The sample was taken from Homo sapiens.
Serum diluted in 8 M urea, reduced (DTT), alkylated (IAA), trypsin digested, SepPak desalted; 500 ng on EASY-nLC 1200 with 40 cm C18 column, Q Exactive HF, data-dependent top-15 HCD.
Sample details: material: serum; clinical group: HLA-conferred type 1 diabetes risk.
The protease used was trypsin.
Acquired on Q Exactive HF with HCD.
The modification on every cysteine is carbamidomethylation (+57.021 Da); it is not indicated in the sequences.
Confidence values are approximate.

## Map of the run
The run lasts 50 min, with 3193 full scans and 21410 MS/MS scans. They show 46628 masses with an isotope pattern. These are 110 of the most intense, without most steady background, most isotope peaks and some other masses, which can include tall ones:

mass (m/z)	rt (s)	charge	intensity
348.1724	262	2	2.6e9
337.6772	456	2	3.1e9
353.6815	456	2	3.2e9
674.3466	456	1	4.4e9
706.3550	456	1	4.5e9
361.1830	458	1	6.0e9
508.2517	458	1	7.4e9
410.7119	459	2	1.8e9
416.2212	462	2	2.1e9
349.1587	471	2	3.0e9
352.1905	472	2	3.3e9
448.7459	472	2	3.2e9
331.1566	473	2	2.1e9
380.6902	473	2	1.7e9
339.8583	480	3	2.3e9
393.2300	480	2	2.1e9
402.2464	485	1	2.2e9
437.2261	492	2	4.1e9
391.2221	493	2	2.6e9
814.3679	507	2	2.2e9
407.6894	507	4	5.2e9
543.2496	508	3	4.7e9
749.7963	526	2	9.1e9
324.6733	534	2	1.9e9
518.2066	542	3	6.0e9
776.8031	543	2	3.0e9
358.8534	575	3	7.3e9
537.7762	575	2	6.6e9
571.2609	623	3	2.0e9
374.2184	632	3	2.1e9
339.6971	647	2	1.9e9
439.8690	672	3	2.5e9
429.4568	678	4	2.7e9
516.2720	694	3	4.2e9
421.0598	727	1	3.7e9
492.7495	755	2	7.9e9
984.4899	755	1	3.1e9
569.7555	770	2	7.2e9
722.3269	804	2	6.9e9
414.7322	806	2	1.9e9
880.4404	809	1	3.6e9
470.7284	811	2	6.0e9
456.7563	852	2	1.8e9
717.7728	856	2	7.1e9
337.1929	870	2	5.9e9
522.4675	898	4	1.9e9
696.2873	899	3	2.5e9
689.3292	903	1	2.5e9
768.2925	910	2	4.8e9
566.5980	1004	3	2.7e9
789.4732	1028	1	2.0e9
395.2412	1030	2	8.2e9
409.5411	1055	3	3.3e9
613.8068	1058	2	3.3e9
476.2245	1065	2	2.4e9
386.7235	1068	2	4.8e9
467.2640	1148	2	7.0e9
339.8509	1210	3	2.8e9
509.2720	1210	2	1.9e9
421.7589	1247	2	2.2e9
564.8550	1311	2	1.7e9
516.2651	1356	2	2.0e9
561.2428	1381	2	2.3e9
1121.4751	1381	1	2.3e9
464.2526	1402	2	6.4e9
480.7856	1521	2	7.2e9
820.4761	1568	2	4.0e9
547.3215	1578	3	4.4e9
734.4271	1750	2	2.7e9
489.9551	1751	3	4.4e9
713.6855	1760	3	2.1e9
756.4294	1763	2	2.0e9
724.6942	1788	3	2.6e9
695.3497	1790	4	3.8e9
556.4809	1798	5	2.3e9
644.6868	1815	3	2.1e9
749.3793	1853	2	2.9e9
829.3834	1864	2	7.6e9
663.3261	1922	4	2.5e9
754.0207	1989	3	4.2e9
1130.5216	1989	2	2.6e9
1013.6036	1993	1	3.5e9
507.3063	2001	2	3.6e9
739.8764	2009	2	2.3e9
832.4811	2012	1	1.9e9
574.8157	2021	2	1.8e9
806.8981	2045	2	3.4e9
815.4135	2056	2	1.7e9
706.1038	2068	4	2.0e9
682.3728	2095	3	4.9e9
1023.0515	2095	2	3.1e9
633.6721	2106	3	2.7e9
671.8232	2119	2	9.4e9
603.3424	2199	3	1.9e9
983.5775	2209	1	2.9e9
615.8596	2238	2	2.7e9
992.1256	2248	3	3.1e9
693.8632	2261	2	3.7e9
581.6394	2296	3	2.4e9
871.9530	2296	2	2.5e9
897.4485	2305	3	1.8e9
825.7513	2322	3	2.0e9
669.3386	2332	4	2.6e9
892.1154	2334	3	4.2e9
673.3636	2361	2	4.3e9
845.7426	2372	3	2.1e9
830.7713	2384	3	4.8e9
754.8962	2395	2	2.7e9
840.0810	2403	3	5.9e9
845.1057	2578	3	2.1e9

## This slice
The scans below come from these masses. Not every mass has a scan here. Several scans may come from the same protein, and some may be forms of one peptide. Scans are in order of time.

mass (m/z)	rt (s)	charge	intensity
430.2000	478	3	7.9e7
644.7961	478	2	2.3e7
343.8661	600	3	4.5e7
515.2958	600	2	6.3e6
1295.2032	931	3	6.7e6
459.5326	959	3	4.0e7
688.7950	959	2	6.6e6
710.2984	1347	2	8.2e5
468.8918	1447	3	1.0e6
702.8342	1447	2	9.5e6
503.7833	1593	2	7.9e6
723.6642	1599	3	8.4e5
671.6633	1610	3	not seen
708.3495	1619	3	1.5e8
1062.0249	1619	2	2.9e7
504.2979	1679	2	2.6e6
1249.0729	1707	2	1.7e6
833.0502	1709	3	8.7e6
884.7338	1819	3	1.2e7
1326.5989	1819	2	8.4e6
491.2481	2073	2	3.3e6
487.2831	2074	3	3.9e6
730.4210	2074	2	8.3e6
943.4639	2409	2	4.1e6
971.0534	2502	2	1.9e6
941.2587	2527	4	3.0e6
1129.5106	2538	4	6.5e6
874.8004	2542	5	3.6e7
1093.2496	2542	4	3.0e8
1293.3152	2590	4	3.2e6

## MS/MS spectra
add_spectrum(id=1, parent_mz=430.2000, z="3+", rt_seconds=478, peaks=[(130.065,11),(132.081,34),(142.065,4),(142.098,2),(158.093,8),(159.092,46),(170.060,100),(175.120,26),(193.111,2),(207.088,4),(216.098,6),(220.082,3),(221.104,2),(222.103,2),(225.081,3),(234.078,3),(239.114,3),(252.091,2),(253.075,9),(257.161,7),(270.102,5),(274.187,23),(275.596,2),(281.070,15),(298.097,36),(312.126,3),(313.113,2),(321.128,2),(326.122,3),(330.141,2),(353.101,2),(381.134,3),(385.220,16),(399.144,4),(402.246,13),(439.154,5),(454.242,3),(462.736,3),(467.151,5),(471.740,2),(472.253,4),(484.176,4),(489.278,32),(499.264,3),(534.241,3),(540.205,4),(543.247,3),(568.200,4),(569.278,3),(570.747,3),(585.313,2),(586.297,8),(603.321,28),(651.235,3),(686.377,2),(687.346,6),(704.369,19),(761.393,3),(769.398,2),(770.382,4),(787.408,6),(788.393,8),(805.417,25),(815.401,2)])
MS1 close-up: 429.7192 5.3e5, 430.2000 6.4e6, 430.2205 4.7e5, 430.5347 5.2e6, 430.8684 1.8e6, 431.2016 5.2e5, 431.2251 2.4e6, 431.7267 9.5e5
Match: WCHTTNSQVR (prob. 0.99)
From: Plasminogen (PLG, P00747)
Matched peaks: 159.092: W immonium; 298.097: internal CH; 489.278: y4; 603.321: y5; 175.120: y1; 805.417: y7; 274.187: y2; 704.369: y6; 385.220: y3-NH3; 402.246: y3; 788.393: y7-NH3; 586.297: y5-NH3; 158.093: y1-NH3; 257.161: y2-NH3; 787.408: y7-H2O; 687.346: y6-NH3; 216.098: internal TN; 270.102: internal CH-CO; 472.253: y4-NH3; 484.176: b3; 399.144: internal CHT; 462.736: y8-H2O(2+); 239.114: internal HT; 543.247: y9-NH3(2+); 381.134: internal CHT-H2O; 221.104: internal HT-H2O; 471.740: y8(2+); 585.313: y5-H2O; 330.141: internal NSQ; 193.111: y3-NH3(2+)

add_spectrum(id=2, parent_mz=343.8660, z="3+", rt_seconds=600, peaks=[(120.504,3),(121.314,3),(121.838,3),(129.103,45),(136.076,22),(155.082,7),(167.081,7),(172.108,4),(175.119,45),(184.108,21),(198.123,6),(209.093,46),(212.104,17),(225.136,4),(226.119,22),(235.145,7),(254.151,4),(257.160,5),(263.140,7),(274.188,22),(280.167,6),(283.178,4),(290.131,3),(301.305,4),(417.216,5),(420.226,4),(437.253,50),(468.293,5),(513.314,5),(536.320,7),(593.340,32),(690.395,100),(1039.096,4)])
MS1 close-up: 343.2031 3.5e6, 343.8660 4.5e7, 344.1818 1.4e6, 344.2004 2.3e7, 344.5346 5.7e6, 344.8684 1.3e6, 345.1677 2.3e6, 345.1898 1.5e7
Match: PNKPGVYVR (prob. 0.99)
From: Plasminogen (PLG, P00747)
Matched peaks: 690.395: y6; 437.253: b4; 175.119: y1; 593.340: b6; 136.076: Y immonium; 274.188: y2; 184.108: a2; 212.104: b2; 235.145: internal VY-CO; 263.140: internal VY; 155.082: internal PG; 536.320: y4; 257.160: y2-NH3; 417.216: internal PGVY; 254.151: internal PGV; 283.178: internal KPG; 420.226: b4-NH3

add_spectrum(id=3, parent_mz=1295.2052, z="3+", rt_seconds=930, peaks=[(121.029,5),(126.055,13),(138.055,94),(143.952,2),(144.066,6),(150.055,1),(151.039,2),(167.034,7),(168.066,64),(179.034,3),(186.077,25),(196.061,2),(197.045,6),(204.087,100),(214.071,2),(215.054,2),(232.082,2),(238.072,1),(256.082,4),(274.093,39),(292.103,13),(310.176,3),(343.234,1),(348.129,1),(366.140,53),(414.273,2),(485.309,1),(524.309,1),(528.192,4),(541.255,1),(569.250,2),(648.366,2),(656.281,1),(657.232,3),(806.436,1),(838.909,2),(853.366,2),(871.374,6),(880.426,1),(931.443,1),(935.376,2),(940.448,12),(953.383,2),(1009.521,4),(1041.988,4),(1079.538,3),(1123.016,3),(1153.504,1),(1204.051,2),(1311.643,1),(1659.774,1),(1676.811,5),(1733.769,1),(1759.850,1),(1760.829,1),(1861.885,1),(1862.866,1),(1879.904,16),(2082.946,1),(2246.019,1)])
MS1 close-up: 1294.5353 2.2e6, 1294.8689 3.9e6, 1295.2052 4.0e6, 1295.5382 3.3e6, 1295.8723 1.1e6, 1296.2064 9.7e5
Match: VTACHSSQPN[+2204.7724]ATLYK at M+2 (prob. 0.90)
From: Thyroxine-binding globulin (SERPINA7, P05543)
Matched peaks: 204.087: ox HexNAc; 138.055: ox HexNAc fragment; 168.066: ox HexNAc-2H2O; 366.140: ox HexHexNAc; 274.093: ox NeuAc-H2O; 186.077: ox HexNAc-H2O; 1879.904: Y1; 292.103: ox NeuAc; 940.448: Y1(2+); 144.066: ox HexNAc fragment; 871.374: b8; 1676.811: Y0; 1041.988: Y2(2+); 528.192: ox Hex2HexNAc; 657.232: ox HexHexNAcNeuAc; 310.176: y2; 1123.016: Y3(2+); 838.909: Y0(2+); 853.366: b8-H2O; 1204.051: Y4(2+); 569.250: b5; 524.309: y4; 1153.504: b11; 2082.946: Y2; 656.281: b6; 806.436: y7; 541.255: a5

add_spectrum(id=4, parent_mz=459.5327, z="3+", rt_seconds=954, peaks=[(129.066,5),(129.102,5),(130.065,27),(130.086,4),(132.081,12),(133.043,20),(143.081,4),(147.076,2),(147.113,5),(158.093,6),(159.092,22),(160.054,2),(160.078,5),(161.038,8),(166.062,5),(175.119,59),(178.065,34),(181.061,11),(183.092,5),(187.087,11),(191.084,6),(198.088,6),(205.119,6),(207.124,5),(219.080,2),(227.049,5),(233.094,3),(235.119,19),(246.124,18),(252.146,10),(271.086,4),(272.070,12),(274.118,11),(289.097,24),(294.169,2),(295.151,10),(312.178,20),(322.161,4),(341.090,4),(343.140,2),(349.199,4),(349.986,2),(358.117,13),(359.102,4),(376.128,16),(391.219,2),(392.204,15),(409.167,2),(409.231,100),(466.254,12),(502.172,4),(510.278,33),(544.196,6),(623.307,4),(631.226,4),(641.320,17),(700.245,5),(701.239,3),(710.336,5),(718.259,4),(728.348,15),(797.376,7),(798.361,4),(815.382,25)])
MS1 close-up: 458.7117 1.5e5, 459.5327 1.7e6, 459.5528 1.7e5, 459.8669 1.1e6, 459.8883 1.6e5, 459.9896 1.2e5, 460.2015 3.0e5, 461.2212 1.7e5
Match: CQSWSSMTPHR (prob. 0.99)
From: Plasminogen (PLG, P00747) (or a close relative)
Matched peaks: 409.231: y3; 175.119: y1; 510.278: y4; 815.382: y7; 289.097: b2; 159.092: W immonium; 133.043: a1; 312.178: y2; 235.119: internal PH; 246.124: internal SW-CO; 641.320: y5; 376.128: b3; 728.348: y6; 392.204: y3-NH3; 358.117: b3-H2O; 272.070: b2-NH3; 274.118: internal SW; 295.151: y2-NH3; 797.376: y7-H2O; 205.119: y3(2+); 544.196: b4-H2O; 158.093: y1-NH3; 191.084: internal SM-CO; 207.124: internal PH-CO; 710.336: y6-H2O; 718.259: b6-H2O; 271.086: b2-H2O; 623.307: y5-H2O; 798.361: y7-NH3; 359.102: b3-NH3; 631.226: b5-H2O; 233.094: internal MT; 219.080: internal SM; 391.219: y3-H2O; 294.169: y2-H2O

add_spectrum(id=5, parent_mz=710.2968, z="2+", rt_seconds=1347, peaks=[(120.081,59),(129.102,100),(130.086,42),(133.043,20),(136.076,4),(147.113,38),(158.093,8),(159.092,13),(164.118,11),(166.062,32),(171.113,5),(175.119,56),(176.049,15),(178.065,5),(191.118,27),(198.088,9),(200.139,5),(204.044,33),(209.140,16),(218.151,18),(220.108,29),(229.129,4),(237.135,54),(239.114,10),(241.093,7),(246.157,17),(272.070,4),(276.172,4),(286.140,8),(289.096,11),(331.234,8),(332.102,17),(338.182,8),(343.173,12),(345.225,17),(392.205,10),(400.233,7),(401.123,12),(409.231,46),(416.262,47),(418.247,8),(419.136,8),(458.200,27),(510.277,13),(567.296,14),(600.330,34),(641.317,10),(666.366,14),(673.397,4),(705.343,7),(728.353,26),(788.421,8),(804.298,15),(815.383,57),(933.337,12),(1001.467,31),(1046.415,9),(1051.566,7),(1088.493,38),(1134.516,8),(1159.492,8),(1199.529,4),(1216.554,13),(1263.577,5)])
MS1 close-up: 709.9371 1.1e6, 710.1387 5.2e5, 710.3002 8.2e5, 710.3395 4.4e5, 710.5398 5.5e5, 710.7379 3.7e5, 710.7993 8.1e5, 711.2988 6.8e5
Against scan 4, this peptide measures about 43.00 Da heavier. Shared peaks include scan 4's y1, y3, y4, y5, y6 and y7. Shifted by that mass: scan 4's b2 to 332.102, b3 to 419.136.
Match: [+43.0058]-CQSWSSMTPHR (prob. 0.90)
From: Plasminogen (PLG, P00747) (or a close relative)
Matched peaks: 815.383: y7; 175.119: y1; 409.231: y3; 1088.493: y9; 204.044: b1; 1001.467: y8; 728.353: y6; 133.043: C(cam) immonium; 332.102: b2; 176.049: a1; 1216.554: y10; 510.277: y4; 159.092: W immonium; 401.123: b3-H2O; 392.205: y3-NH3; 641.317: y5; 158.093: y1-NH3; 419.136: b3; 1199.529: y10-NH3

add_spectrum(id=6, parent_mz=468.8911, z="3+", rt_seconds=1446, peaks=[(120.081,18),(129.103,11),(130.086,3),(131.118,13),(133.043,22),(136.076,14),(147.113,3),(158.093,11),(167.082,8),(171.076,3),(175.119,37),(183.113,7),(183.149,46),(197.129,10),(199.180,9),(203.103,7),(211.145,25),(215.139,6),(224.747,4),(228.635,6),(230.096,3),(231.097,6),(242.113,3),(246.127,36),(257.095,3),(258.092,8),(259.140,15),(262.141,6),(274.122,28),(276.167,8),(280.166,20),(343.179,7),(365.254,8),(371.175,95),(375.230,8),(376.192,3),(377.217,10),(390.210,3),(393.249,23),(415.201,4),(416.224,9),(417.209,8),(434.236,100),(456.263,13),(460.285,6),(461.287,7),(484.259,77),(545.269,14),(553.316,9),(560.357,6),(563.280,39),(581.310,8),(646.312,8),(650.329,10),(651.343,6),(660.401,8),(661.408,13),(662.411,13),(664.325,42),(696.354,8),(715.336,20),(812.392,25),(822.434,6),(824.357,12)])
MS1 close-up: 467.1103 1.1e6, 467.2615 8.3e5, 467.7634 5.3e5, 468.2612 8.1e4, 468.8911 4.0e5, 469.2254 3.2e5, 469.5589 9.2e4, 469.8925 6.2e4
Match: PICLPCTEGTTR (prob. 0.99)
From: Complement factor B (CFB, P00751)
Matched peaks: 434.236: y4; 371.175: b3; 484.259: b4; 183.149: a2; 664.325: y6; 563.280: y5; 175.119: y1; 246.127: internal IC-CO; 274.122: internal IC; 211.145: b2; 133.043: C(cam) immonium; 259.140: y2-NH3; 545.269: y5-H2O; 456.263: a4; 824.357: y7; 158.093: y1-NH3; 377.217: y3; 416.224: y4-H2O; 553.316: a5; 581.310: b5; 258.092: internal PC; 276.167: y2; 646.312: y6-H2O; 417.209: y4-NH3; 343.179: a3; 203.103: internal TT; 231.097: internal TE; 230.096: internal PC-CO

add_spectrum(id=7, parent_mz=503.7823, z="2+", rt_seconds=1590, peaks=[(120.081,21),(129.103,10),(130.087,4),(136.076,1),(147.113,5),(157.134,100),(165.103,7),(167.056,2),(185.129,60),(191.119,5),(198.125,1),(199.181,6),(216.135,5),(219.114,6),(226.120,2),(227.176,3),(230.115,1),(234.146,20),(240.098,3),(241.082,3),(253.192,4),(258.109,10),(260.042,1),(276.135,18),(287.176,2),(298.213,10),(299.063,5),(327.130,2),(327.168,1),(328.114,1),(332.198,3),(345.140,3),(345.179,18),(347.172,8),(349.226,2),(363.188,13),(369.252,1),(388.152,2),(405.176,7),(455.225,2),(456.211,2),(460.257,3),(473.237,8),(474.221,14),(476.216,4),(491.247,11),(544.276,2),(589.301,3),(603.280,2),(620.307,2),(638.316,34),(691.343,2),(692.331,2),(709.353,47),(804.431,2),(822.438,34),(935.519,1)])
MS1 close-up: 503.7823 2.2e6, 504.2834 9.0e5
Match: ALLAFQESK (prob. 0.99)
From: C4b-binding protein beta chain (C4BPB, P20851)
Matched peaks: 157.134: a2; 185.129: b2; 709.353: y6; 822.438: y7; 638.316: y5; 120.081: F immonium; 234.146: y2; 345.179: y3-H2O; 276.135: internal FQ; 474.221: y4-NH3; 363.188: y3; 491.247: y4; 298.213: b3; 258.109: internal QE; 129.103: y1-H2O; 473.237: y4-H2O; 347.172: internal AFQ; 405.176: internal FQE; 199.181: internal LL-CO; 219.114: internal AF; 147.113: y1; 191.119: internal AF-CO; 216.135: y2-H2O; 476.216: internal AFQE; 130.087: y1-NH3; 240.098: internal QE-H2O; 460.257: internal LAFQ; 332.198: internal LAF; 227.176: internal LL; 345.140: internal QES; 691.343: y6-H2O; 327.130: internal QES-H2O; 620.307: y5-H2O; 804.431: y7-H2O; 692.331: y6-NH3; 369.252: b4; 230.115: internal QE-CO; 935.519: y8

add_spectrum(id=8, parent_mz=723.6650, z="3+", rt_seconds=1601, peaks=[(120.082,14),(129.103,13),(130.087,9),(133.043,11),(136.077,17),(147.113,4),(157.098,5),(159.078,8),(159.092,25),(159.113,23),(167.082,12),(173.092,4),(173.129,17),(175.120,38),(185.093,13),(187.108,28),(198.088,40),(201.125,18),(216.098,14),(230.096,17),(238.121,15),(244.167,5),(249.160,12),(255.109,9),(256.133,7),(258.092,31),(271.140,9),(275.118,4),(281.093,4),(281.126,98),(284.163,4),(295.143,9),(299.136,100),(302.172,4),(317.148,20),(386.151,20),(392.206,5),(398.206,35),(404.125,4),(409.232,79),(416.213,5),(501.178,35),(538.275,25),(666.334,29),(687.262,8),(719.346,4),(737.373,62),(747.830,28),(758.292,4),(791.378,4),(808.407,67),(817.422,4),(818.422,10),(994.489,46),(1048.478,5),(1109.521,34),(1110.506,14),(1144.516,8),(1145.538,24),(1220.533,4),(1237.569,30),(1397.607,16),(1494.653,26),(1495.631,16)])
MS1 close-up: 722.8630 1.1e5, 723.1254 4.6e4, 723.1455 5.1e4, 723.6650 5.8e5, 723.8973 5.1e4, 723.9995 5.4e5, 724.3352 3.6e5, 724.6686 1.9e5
Match: [+43.0058]-ATTVTGTPCQDWAAQEPHR (prob. 0.90)
From: Plasminogen (PLG, P00747)
Matched peaks: 299.136: b3-H2O; 409.232: y3; 808.407: y7; 737.373: y6; 994.489: y8; 198.088: b2-H2O; 175.120: y1; 398.206: b4-H2O; 501.178: internal PCQD; 1109.521: y9; 258.092: internal PC; 1237.569: y10; 666.334: y5; 747.830: y12(2+); 1494.653: y12; 538.275: y4; 159.092: W immonium; 317.148: b3; 386.151: internal PCQ; 201.125: internal TV; 173.129: internal TV-CO; 230.096: internal PC-CO; 1397.607: y11; 216.098: b2; 133.043: C(cam) immonium; 271.140: internal AAQ; 159.078: internal TG; 687.262: internal PCQDW; 416.213: b4; 392.206: y3-NH3; 404.125: internal CQD; 791.378: y7-NH3; 284.163: internal TTV-H2O; 1220.533: y10-NH3; 302.172: internal TTV; 758.292: internal PCQDWA

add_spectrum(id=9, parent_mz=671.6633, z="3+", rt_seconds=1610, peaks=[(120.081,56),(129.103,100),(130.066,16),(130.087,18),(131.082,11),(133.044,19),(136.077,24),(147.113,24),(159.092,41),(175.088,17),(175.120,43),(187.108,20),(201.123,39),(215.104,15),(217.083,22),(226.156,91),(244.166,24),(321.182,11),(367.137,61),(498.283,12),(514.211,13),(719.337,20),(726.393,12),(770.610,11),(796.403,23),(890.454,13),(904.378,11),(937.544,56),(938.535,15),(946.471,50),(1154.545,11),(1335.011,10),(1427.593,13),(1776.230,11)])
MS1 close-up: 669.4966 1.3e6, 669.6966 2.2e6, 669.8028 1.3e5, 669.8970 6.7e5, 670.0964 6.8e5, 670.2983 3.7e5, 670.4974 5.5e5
Match: no confident match

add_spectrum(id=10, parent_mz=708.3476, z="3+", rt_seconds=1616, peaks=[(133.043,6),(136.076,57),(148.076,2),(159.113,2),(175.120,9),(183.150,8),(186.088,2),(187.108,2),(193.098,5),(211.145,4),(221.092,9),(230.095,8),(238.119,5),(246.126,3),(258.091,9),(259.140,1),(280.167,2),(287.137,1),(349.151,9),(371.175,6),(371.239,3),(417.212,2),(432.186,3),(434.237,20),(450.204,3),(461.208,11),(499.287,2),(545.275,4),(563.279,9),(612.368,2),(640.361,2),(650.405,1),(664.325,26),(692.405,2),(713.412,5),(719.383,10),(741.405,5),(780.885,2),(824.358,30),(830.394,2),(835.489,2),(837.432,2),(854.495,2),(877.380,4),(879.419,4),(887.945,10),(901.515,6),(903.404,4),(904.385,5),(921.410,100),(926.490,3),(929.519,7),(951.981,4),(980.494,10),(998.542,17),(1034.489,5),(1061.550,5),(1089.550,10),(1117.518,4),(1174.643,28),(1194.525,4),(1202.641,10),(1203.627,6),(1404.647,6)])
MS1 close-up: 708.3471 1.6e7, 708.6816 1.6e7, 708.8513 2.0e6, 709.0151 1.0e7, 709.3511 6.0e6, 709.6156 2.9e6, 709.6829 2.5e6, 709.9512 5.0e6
Compared with scan 6, this peptide measures about 718.37 Da heavier. Recurring here: that scan's y1, y4, y6 and y7. Moved by the same mass: scan 6's b2 to 929.519 (b8 here), b3 to 1089.550 (b9 here), b4 to 1202.641 (b10 here).
Match: YGQTIRPICLPCTEGTTR (prob. 0.99)
From: Complement factor B (CFB, P00751)
Matched peaks: 921.410: y8; 136.076: Y immonium; 824.358: y7; 1174.643: a10; 664.325: y6; 434.237: y4; 461.208: y8(2+); 719.383: b6; 887.945: y15(2+); 980.494: y17(2+); 1089.550: b9; 1202.641: b10; 258.091: internal PC; 563.279: b5; 349.151: b3; 175.120: y1; 221.092: b2; 183.150: internal PI-CO; 230.095: internal PC-CO; 929.519: b8; 1404.647: y12; 133.043: C(cam) immonium; 371.175: internal PIC; 1034.489: y9; 904.385: y8-NH3; 193.098: a2; 1061.550: a9; 211.145: internal PI; 903.404: y8-H2O; 1194.525: y10; 545.275: b9(2+); 951.981: y16(2+); 432.186: b4-H2O; 450.204: b4; 371.239: internal TIR; 837.432: y14(2+); 186.088: internal GQ; 780.885: b13(2+); 417.212: y4-NH3; 287.137: internal GQT; 259.140: y2-NH3

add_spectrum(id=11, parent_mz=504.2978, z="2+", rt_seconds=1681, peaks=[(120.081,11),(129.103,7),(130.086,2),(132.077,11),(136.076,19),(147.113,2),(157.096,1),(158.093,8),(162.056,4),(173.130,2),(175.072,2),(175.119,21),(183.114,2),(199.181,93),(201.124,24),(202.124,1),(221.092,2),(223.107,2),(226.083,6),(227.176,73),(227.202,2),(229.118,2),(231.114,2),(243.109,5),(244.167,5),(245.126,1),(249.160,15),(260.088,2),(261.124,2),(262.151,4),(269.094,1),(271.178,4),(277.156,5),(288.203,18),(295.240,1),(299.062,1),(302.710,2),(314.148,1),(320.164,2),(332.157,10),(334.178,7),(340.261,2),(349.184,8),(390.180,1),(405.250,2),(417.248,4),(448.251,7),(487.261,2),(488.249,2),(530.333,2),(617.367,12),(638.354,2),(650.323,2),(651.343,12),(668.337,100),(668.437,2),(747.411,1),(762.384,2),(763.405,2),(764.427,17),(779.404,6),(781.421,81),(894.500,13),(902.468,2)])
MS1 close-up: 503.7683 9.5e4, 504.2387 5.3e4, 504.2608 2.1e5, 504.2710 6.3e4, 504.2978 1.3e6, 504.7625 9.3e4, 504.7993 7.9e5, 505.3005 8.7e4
Match: ILLTFSTGR (prob. 0.45); alternatively none of these (prob. 0.55)
From: Matrix metalloproteinase-16 (MMP16, P51512), if the peptide is right
Matched peaks: 668.337: y6; 199.181: a2; 781.421: y7; 227.176: b2; 175.119: y1; 894.500: y8; 120.081: F immonium; 158.093: y1-NH3; 763.405: y7-H2O; 650.323: y6-H2O; 340.261: b3

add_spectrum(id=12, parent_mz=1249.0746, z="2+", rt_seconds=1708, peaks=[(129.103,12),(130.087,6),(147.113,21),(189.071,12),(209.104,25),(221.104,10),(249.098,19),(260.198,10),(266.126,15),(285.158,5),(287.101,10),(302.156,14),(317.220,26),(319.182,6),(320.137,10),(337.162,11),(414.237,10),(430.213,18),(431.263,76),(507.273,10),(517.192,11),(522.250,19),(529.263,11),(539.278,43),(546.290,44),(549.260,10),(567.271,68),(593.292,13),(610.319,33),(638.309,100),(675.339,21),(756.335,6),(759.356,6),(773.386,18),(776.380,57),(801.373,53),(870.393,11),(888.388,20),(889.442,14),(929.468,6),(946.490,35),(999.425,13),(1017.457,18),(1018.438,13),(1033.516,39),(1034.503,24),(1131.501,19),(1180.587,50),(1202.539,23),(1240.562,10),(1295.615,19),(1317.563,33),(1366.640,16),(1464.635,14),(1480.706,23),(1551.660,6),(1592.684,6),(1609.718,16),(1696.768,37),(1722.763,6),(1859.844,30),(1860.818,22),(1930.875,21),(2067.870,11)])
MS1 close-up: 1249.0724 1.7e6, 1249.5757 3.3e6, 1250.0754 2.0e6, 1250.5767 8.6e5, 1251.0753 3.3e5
Match: MGIQHAYSENADFSGLTEDNGLK (prob. 0.99)
From: Thyroxine-binding globulin (SERPINA7, P05543)
Matched peaks: 638.309: b6; 431.263: y4; 567.271: b5; 776.380: y7; 801.373: b7; 1180.587: y11; 546.290: y5; 539.278: a5; 1033.516: y10; 1696.768: y16; 946.490: y9; 610.319: a6; 1317.563: b12; 1859.844: y17; 317.220: y3; 209.104: internal HA; 1202.539: b11; 1480.706: y14; 147.113: y1; 1930.875: y18; 675.339: y6; 1295.615: y12; 1131.501: b10; 1017.457: b9; 430.213: b4; 1609.718: y15; 1366.640: y13; 266.126: internal QH; 302.156: b3; 1464.635: b13; 999.425: b9-H2O; 129.103: y1-H2O; 189.071: b2; 337.162: internal QHA; 529.263: y5-NH3; 870.393: b8-H2O; 260.198: y2; 414.237: y4-NH3; 549.260: b5-H2O; 287.101: internal DNG; 1240.562: parent-NH3(2+); 929.468: y9-NH3; 130.087: y1-NH3; 1551.660: b14; 759.356: y7-NH3; 285.158: internal NGL

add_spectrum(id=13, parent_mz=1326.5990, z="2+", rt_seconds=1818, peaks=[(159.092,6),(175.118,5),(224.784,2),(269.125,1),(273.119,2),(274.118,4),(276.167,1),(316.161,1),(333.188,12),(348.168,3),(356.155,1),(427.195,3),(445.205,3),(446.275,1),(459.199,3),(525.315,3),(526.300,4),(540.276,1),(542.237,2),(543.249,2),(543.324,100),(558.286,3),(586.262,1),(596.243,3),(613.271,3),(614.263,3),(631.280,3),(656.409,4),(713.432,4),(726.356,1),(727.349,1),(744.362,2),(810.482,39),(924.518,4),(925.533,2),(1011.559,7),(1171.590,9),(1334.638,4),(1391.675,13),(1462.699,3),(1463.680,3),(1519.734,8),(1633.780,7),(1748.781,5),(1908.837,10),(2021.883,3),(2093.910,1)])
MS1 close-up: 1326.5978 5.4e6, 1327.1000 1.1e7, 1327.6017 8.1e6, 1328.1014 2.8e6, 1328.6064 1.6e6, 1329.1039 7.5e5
Match: WSGQTAICDNGAGYCSNPGIPIGTR (prob. 0.99)
From: Complement factor B (CFB, P00751)
Matched peaks: 543.324: y5; 810.482: y8; 1391.675: y13; 333.188: y3; 1908.837: y18; 1171.590: y11; 1519.734: y15; 1011.559: y10; 1633.780: y16; 159.092: W immonium; 175.118: y1; 1748.781: y17; 924.518: y9; 713.432: y7; 274.118: b2; 526.300: y5-NH3; 656.409: y6; 1334.638: y12; 459.199: b4; 631.280: b6; 613.271: b6-H2O; 614.263: b6-NH3; 1462.699: y14; 525.315: y5-H2O; 744.362: b7; 542.237: b5-H2O; 273.119: internal SGQ; 356.155: internal SNPG; 726.356: b7-H2O; 269.125: internal NPG; 276.167: y2; 316.161: y3-NH3; 727.349: b7-NH3; 446.275: y4

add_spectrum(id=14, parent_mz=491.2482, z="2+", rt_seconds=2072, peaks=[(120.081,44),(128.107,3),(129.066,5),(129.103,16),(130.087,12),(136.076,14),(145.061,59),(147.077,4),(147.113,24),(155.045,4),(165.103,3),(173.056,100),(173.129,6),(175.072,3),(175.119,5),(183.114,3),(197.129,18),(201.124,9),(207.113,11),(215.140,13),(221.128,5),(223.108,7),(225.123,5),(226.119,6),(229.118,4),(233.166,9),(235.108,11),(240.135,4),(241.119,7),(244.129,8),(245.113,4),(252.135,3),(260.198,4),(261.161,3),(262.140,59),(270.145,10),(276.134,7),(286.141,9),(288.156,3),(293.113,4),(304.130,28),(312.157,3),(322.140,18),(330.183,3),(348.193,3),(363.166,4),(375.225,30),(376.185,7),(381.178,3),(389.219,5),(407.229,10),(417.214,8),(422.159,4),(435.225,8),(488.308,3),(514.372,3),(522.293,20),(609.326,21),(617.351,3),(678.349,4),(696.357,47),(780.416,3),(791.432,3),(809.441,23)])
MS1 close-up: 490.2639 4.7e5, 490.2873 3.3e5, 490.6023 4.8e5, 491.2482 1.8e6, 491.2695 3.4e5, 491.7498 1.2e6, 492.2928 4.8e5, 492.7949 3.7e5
Match: no confident match

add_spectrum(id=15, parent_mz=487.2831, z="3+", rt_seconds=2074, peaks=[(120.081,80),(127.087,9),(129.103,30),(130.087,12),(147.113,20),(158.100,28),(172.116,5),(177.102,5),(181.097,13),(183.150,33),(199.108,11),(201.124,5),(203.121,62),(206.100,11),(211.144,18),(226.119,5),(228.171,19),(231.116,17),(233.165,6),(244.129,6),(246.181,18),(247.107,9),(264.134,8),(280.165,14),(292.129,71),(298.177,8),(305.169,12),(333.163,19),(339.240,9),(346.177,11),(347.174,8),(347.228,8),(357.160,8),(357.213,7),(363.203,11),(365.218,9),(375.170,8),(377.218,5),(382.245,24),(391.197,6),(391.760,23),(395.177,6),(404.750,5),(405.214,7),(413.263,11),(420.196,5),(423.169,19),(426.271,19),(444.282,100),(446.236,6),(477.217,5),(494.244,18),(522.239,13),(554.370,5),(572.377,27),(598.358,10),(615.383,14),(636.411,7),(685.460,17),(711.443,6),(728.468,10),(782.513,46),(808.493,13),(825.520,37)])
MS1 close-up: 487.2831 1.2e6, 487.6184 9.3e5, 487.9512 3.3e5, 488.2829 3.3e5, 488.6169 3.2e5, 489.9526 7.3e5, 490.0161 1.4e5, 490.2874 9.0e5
Match: MVSGFIPLK[+43.0058]PTVK (prob. 0.90)
From: Alpha-2-macroglobulin (A2M, P01023) (or a close relative)
Matched peaks: 444.282: y4; 120.081: F immonium; 292.129: internal SGF; 203.121: a2; 825.520: y7; 183.150: internal IP-CO; 129.103: y1-H2O; 382.245: internal PLK[+43.0058]; 147.113: y1; 228.171: y2-H2O; 426.271: y4-H2O; 211.144: internal IP; 494.244: a5; 246.181: y2; 231.116: b2; 280.165: internal PTV-H2O; 615.383: y5; 808.493: y7-NH3; 522.239: b5; 181.097: internal PT-H2O; 130.087: y1-NH3; 199.108: internal PT; 413.263: y7(2+); 598.358: y5-NH3; 728.468: y6; 347.174: a4; 347.228: y3; 357.160: b4-H2O; 375.170: b4; 298.177: internal PTV; 405.214: internal SGFI; 391.197: internal VSGF; 244.129: internal VSG; 711.443: y6-NH3; 201.124: internal TV; 226.119: internal VSG-H2O; 404.750: y7-NH3(2+)

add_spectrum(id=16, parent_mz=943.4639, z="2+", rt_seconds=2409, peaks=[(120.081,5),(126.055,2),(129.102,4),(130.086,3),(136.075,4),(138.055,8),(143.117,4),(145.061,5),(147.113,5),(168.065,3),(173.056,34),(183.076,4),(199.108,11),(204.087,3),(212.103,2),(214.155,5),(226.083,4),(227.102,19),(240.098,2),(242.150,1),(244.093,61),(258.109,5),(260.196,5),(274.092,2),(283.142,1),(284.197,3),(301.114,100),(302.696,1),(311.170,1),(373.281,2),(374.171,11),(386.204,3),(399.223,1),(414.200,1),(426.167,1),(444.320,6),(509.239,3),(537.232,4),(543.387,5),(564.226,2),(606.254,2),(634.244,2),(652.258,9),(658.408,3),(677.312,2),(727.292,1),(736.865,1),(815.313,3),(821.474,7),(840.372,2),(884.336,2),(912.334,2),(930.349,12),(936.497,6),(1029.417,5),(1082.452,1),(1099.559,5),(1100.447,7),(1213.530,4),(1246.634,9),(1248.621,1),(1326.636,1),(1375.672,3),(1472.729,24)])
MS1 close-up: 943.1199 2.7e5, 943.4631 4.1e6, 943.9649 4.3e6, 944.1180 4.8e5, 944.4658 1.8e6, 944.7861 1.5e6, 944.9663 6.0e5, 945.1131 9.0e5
Match: [+43.0058]-EAGIPEFYDYDVALIK (prob. 0.90)
From: Complement factor B (CFB, P00751)
Matched peaks: 301.114: b3; 244.093: b2; 173.056: b1; 1472.729: y12; 227.102: internal PE; 374.171: internal PEF; 199.108: internal PE-CO; 652.258: internal PEFYD; 1246.634: y10; 821.474: y7; 936.497: y8; 444.320: y4; 543.387: y5; 145.061: a1; 1099.559: y9; 260.196: y2; 147.113: y1; 120.081: F immonium; 537.232: internal PEFY; 129.102: y1-H2O; 226.083: b2-H2O; 136.075: Y immonium; 658.408: y6; 284.197: internal VAL; 386.204: a4; 1375.672: y11; 130.086: y1-NH3; 373.281: y3; 426.167: internal FYD; 414.200: b4; 736.865: y12(2+); 242.150: internal AGI; 399.223: internal DVAL

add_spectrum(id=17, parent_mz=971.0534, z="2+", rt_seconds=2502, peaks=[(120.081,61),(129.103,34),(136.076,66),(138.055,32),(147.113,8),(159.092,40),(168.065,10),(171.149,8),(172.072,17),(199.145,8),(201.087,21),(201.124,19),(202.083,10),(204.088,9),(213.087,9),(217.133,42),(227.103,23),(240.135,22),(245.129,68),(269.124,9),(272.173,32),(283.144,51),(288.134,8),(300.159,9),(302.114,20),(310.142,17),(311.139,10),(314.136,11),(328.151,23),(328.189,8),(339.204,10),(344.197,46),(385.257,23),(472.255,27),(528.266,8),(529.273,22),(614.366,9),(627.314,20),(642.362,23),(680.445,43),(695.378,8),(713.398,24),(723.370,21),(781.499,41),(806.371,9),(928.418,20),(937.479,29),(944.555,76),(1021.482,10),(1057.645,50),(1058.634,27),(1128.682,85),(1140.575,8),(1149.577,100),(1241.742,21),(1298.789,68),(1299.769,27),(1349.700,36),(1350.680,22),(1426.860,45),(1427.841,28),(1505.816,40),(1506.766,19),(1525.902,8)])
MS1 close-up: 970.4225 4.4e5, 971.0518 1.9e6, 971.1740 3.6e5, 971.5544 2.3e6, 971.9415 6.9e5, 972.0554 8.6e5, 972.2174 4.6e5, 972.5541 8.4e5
Match: [+43.0058]-QPFVQGLALYTPVVLPR (prob. 0.90)
From: Angiotensinogen (AGT, P01019)
Matched peaks: 1128.682: y10; 944.555: y8; 1298.789: y12; 136.076: Y immonium; 120.081: F immonium; 1057.645: y9; 344.197: internal PFV; 1426.860: y13; 680.445: y6; 781.499: y7; 272.173: y2; 472.255: internal PFVQ; 385.257: y3; 642.362: internal PFVQGL; 1241.742: y11; 172.072: b1; 269.124: b2; 1525.902: y14

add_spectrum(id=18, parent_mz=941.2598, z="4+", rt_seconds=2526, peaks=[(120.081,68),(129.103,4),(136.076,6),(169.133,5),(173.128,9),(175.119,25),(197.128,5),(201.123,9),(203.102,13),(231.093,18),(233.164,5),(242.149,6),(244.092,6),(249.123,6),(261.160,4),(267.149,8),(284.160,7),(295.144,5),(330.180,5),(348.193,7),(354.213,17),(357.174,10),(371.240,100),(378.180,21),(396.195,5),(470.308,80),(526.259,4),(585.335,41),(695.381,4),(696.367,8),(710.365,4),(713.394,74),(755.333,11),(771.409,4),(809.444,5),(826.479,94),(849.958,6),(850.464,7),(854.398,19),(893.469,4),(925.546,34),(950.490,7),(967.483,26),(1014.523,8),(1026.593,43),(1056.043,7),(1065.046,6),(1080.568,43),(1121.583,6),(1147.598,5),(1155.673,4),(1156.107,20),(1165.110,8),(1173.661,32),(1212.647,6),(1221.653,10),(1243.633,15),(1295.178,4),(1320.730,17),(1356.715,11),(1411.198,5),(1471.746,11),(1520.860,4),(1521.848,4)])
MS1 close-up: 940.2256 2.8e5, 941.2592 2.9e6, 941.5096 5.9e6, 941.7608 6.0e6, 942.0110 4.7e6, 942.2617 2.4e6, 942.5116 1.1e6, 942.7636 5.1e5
Match: TEVSSNHVLIYLDKVSNQTLSLFFTVLQDVPVR (prob. 0.99)
From: Alpha-2-macroglobulin (A2M, P01023)
Matched peaks: 371.240: y3; 826.479: y7; 470.308: y4; 713.394: y6; 120.081: F immonium; 1080.568: b10; 1026.593: y9; 585.335: y5; 925.546: y8; 1173.661: y10; 967.483: b9; 175.119: y1; 1156.107: b21-H2O(2+); 854.398: b8; 354.213: y3-NH3; 1320.730: y11; 1243.633: b11; 203.102: a2; 755.333: b7; 1356.715: b12; 1471.746: b13; 1221.653: b22(2+); 357.174: internal LQD; 173.128: internal LS-CO; 201.123: internal LS; 1014.523: b18(2+); 696.367: y6-NH3; 1165.110: b21(2+); 267.149: internal FF-CO; 850.464: b15(2+) isotope; 950.490: b17(2+); 348.193: y6-H2O(2+); 1056.043: b19-H2O(2+); 1065.046: b19(2+); 1212.647: b22-H2O(2+); 849.958: b15(2+); 249.123: internal FT; 136.076: Y immonium; 244.092: internal QD; 1121.583: b20(2+); 242.149: internal LQ; 197.128: internal VP; 233.164: internal LF-CO; 295.144: internal FF; 169.133: internal VP-CO; 809.444: y7-NH3; 893.469: b16(2+); 695.381: y6-H2O; 261.160: internal LF; 710.365: b19(3+); 1295.178: b23(2+)

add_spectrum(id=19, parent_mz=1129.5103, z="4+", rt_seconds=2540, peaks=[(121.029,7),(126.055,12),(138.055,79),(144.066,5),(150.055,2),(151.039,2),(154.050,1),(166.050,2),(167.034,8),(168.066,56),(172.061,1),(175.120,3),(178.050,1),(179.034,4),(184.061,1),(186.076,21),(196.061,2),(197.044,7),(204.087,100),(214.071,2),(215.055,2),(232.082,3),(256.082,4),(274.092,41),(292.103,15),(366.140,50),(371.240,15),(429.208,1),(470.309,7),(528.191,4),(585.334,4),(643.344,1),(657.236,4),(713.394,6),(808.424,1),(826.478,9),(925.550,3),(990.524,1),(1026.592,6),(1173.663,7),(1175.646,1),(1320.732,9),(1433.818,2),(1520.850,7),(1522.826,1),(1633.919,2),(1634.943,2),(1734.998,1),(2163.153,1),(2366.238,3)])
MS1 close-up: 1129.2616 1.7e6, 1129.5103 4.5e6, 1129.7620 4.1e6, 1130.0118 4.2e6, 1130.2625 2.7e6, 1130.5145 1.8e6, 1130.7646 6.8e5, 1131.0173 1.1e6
Match: not identified

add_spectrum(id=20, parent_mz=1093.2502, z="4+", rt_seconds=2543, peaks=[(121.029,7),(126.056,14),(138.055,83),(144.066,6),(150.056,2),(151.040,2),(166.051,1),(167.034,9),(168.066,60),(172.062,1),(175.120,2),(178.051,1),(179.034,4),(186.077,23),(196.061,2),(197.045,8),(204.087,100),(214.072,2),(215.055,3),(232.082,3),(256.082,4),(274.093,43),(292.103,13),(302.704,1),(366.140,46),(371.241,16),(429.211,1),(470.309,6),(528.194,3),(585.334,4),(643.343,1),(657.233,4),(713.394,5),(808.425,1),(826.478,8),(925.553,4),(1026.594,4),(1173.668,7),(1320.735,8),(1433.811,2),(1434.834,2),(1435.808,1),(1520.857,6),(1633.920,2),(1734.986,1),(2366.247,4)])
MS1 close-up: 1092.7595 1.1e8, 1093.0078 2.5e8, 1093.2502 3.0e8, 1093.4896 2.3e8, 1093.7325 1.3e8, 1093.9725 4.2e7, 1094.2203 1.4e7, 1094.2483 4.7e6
Match: unassigned

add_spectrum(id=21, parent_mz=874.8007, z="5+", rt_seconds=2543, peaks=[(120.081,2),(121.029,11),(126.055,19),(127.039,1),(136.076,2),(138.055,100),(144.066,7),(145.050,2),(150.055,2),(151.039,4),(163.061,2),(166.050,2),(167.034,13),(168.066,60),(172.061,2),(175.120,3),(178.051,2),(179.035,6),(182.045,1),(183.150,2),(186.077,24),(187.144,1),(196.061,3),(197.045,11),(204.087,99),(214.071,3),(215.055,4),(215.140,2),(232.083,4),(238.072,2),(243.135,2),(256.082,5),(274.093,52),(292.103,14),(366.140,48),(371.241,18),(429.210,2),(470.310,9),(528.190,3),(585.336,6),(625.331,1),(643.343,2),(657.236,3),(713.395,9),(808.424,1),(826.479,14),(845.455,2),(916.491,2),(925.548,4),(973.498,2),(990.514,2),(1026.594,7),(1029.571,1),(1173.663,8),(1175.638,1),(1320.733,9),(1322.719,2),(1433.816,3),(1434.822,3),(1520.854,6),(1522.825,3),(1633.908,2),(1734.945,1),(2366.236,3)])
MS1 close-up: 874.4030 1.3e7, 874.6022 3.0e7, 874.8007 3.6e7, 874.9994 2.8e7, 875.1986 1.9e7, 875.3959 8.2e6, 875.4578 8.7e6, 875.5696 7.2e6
Match: unknown

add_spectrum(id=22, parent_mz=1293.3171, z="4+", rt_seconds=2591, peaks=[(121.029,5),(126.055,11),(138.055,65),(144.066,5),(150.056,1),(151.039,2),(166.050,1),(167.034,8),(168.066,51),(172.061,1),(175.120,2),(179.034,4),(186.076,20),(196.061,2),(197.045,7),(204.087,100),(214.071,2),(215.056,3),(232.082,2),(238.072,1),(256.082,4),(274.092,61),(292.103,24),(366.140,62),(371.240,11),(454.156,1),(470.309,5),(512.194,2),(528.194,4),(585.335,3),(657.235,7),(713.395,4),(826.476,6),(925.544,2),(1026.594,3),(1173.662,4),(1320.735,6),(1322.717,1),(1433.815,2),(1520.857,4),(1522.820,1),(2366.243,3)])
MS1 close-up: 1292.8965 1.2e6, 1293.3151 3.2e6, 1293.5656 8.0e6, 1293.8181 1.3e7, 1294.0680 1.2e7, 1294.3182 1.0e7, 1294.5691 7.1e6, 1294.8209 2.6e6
Match: no peptide assigned

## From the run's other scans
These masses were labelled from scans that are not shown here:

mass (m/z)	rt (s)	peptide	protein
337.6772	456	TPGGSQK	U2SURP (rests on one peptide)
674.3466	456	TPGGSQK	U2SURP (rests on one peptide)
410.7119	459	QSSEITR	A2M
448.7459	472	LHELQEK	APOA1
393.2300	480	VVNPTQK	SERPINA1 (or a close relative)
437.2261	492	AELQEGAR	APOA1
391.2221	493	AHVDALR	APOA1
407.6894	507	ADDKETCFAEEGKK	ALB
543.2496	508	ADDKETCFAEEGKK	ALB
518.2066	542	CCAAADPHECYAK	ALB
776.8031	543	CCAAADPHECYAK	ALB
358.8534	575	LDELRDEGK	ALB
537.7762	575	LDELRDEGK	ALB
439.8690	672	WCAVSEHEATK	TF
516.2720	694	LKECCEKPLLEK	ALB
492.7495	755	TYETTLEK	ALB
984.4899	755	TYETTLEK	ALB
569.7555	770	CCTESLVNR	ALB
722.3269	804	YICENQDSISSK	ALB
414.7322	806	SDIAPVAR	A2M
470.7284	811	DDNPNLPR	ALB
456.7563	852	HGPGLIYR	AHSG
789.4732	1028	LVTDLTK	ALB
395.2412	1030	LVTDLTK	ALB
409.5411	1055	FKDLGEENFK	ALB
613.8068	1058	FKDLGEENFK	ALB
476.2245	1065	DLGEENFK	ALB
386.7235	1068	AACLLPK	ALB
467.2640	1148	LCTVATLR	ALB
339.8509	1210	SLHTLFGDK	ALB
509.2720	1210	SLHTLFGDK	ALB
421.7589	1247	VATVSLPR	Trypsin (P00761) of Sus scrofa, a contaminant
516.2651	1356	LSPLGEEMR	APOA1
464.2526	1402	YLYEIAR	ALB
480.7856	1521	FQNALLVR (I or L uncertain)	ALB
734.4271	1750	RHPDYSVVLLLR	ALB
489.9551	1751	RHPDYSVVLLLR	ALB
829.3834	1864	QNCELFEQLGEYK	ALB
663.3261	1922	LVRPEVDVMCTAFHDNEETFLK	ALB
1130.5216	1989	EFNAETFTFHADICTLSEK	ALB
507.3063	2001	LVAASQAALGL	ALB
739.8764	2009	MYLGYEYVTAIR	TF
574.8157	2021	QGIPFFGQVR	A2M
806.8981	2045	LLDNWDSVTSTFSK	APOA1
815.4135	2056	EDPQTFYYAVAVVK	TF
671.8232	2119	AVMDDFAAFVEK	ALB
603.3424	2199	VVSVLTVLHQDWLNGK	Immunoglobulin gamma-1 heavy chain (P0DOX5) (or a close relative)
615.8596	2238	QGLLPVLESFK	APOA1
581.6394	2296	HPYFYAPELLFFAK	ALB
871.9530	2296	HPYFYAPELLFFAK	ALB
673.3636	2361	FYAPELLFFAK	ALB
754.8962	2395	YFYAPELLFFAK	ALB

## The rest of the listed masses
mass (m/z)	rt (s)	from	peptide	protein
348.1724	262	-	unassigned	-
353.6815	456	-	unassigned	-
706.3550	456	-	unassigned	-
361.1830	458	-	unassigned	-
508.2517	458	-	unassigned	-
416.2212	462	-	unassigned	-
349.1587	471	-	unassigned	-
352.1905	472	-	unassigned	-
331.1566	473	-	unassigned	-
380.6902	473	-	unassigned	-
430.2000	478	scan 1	WCHTTNSQVR	PLG
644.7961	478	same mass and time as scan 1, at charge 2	WCHTTNSQVR	PLG
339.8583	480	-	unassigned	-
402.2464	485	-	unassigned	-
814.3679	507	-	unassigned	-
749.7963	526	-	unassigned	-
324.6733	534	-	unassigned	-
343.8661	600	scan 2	PNKPGVYVR	PLG
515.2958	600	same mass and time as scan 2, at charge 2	PNKPGVYVR	PLG
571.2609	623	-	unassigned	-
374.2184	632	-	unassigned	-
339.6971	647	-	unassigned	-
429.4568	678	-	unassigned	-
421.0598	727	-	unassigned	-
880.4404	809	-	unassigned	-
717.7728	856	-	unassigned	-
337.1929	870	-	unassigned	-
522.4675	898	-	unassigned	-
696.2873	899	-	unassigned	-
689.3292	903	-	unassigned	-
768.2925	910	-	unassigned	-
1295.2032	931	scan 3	VTACHSSQPN[+2204.7724]ATLYK at M+2	SERPINA7
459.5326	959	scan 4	CQSWSSMTPHR	PLG (or a close relative)
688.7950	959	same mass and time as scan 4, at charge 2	CQSWSSMTPHR	PLG (or a close relative)
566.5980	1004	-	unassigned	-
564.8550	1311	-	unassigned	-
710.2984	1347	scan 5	[+43.0058]-CQSWSSMTPHR	PLG (or a close relative)
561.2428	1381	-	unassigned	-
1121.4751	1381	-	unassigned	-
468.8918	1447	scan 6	PICLPCTEGTTR	CFB
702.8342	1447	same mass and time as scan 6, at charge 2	PICLPCTEGTTR	CFB
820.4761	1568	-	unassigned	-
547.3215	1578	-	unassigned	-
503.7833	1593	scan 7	ALLAFQESK	C4BPB
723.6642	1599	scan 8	[+43.0058]-ATTVTGTPCQDWAAQEPHR	PLG
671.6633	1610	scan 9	unassigned	-
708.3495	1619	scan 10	YGQTIRPICLPCTEGTTR	CFB
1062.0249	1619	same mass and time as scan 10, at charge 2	YGQTIRPICLPCTEGTTR	CFB
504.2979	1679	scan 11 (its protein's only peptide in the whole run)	ILLTFSTGR (only a guess)	MMP16, if the peptide is right (rests on one peptide)
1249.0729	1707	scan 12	MGIQHAYSENADFSGLTEDNGLK	SERPINA7
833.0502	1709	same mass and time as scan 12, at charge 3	MGIQHAYSENADFSGLTEDNGLK	SERPINA7
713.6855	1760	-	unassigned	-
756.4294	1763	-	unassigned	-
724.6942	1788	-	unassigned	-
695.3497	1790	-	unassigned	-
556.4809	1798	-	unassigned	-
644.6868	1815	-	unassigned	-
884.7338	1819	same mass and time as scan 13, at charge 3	WSGQTAICDNGAGYCSNPGIPIGTR	CFB
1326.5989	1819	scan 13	WSGQTAICDNGAGYCSNPGIPIGTR	CFB
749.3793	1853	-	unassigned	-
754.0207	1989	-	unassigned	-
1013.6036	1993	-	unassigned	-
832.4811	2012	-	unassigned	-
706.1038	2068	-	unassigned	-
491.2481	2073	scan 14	unassigned	-
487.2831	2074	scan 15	MVSGFIPLK[+43.0058]PTVK	A2M (or a close relative)
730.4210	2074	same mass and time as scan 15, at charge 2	MVSGFIPLK[+43.0058]PTVK	A2M (or a close relative)
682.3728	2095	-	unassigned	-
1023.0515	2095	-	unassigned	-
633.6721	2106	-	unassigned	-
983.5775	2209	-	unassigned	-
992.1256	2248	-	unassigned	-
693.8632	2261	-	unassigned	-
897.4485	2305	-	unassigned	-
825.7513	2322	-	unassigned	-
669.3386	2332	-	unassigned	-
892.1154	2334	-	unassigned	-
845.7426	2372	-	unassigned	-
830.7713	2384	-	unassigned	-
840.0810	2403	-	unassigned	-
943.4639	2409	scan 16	[+43.0058]-EAGIPEFYDYDVALIK	CFB
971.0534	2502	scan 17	[+43.0058]-QPFVQGLALYTPVVLPR	AGT
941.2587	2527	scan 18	TEVSSNHVLIYLDKVSNQTLSLFFTVLQDVPVR	A2M
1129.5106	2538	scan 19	unassigned	-
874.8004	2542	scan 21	unassigned	-
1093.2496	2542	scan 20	unassigned	-
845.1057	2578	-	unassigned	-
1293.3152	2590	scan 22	unassigned	-

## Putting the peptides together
- Scans 1, 2, 4, 5 and 8: 4 peptides of Plasminogen (PLG, P00747). These scans cover residues 334-343, 398-408, 494-512 and 787-795 of its 810 residues. 1 of the peptides could also come from a close relative.
- Scans 3 and 12: 2 peptides of Thyroxine-binding globulin (SERPINA7, P05543). These scans cover residues 27-41 and 323-345 of its 415 residues.
- Scans 6, 10, 13 and 16: 4 peptides of Complement factor B (CFB, P00751). These scans cover residues 151-175, 566-581 and 588-605 of its 764 residues.
- Scans 15 and 18: 2 peptides of Alpha-2-macroglobulin (A2M, P01023). These scans cover residues 1385-1397 and 1408-1440 of its 1474 residues. 1 of the peptides could also come from a close relative.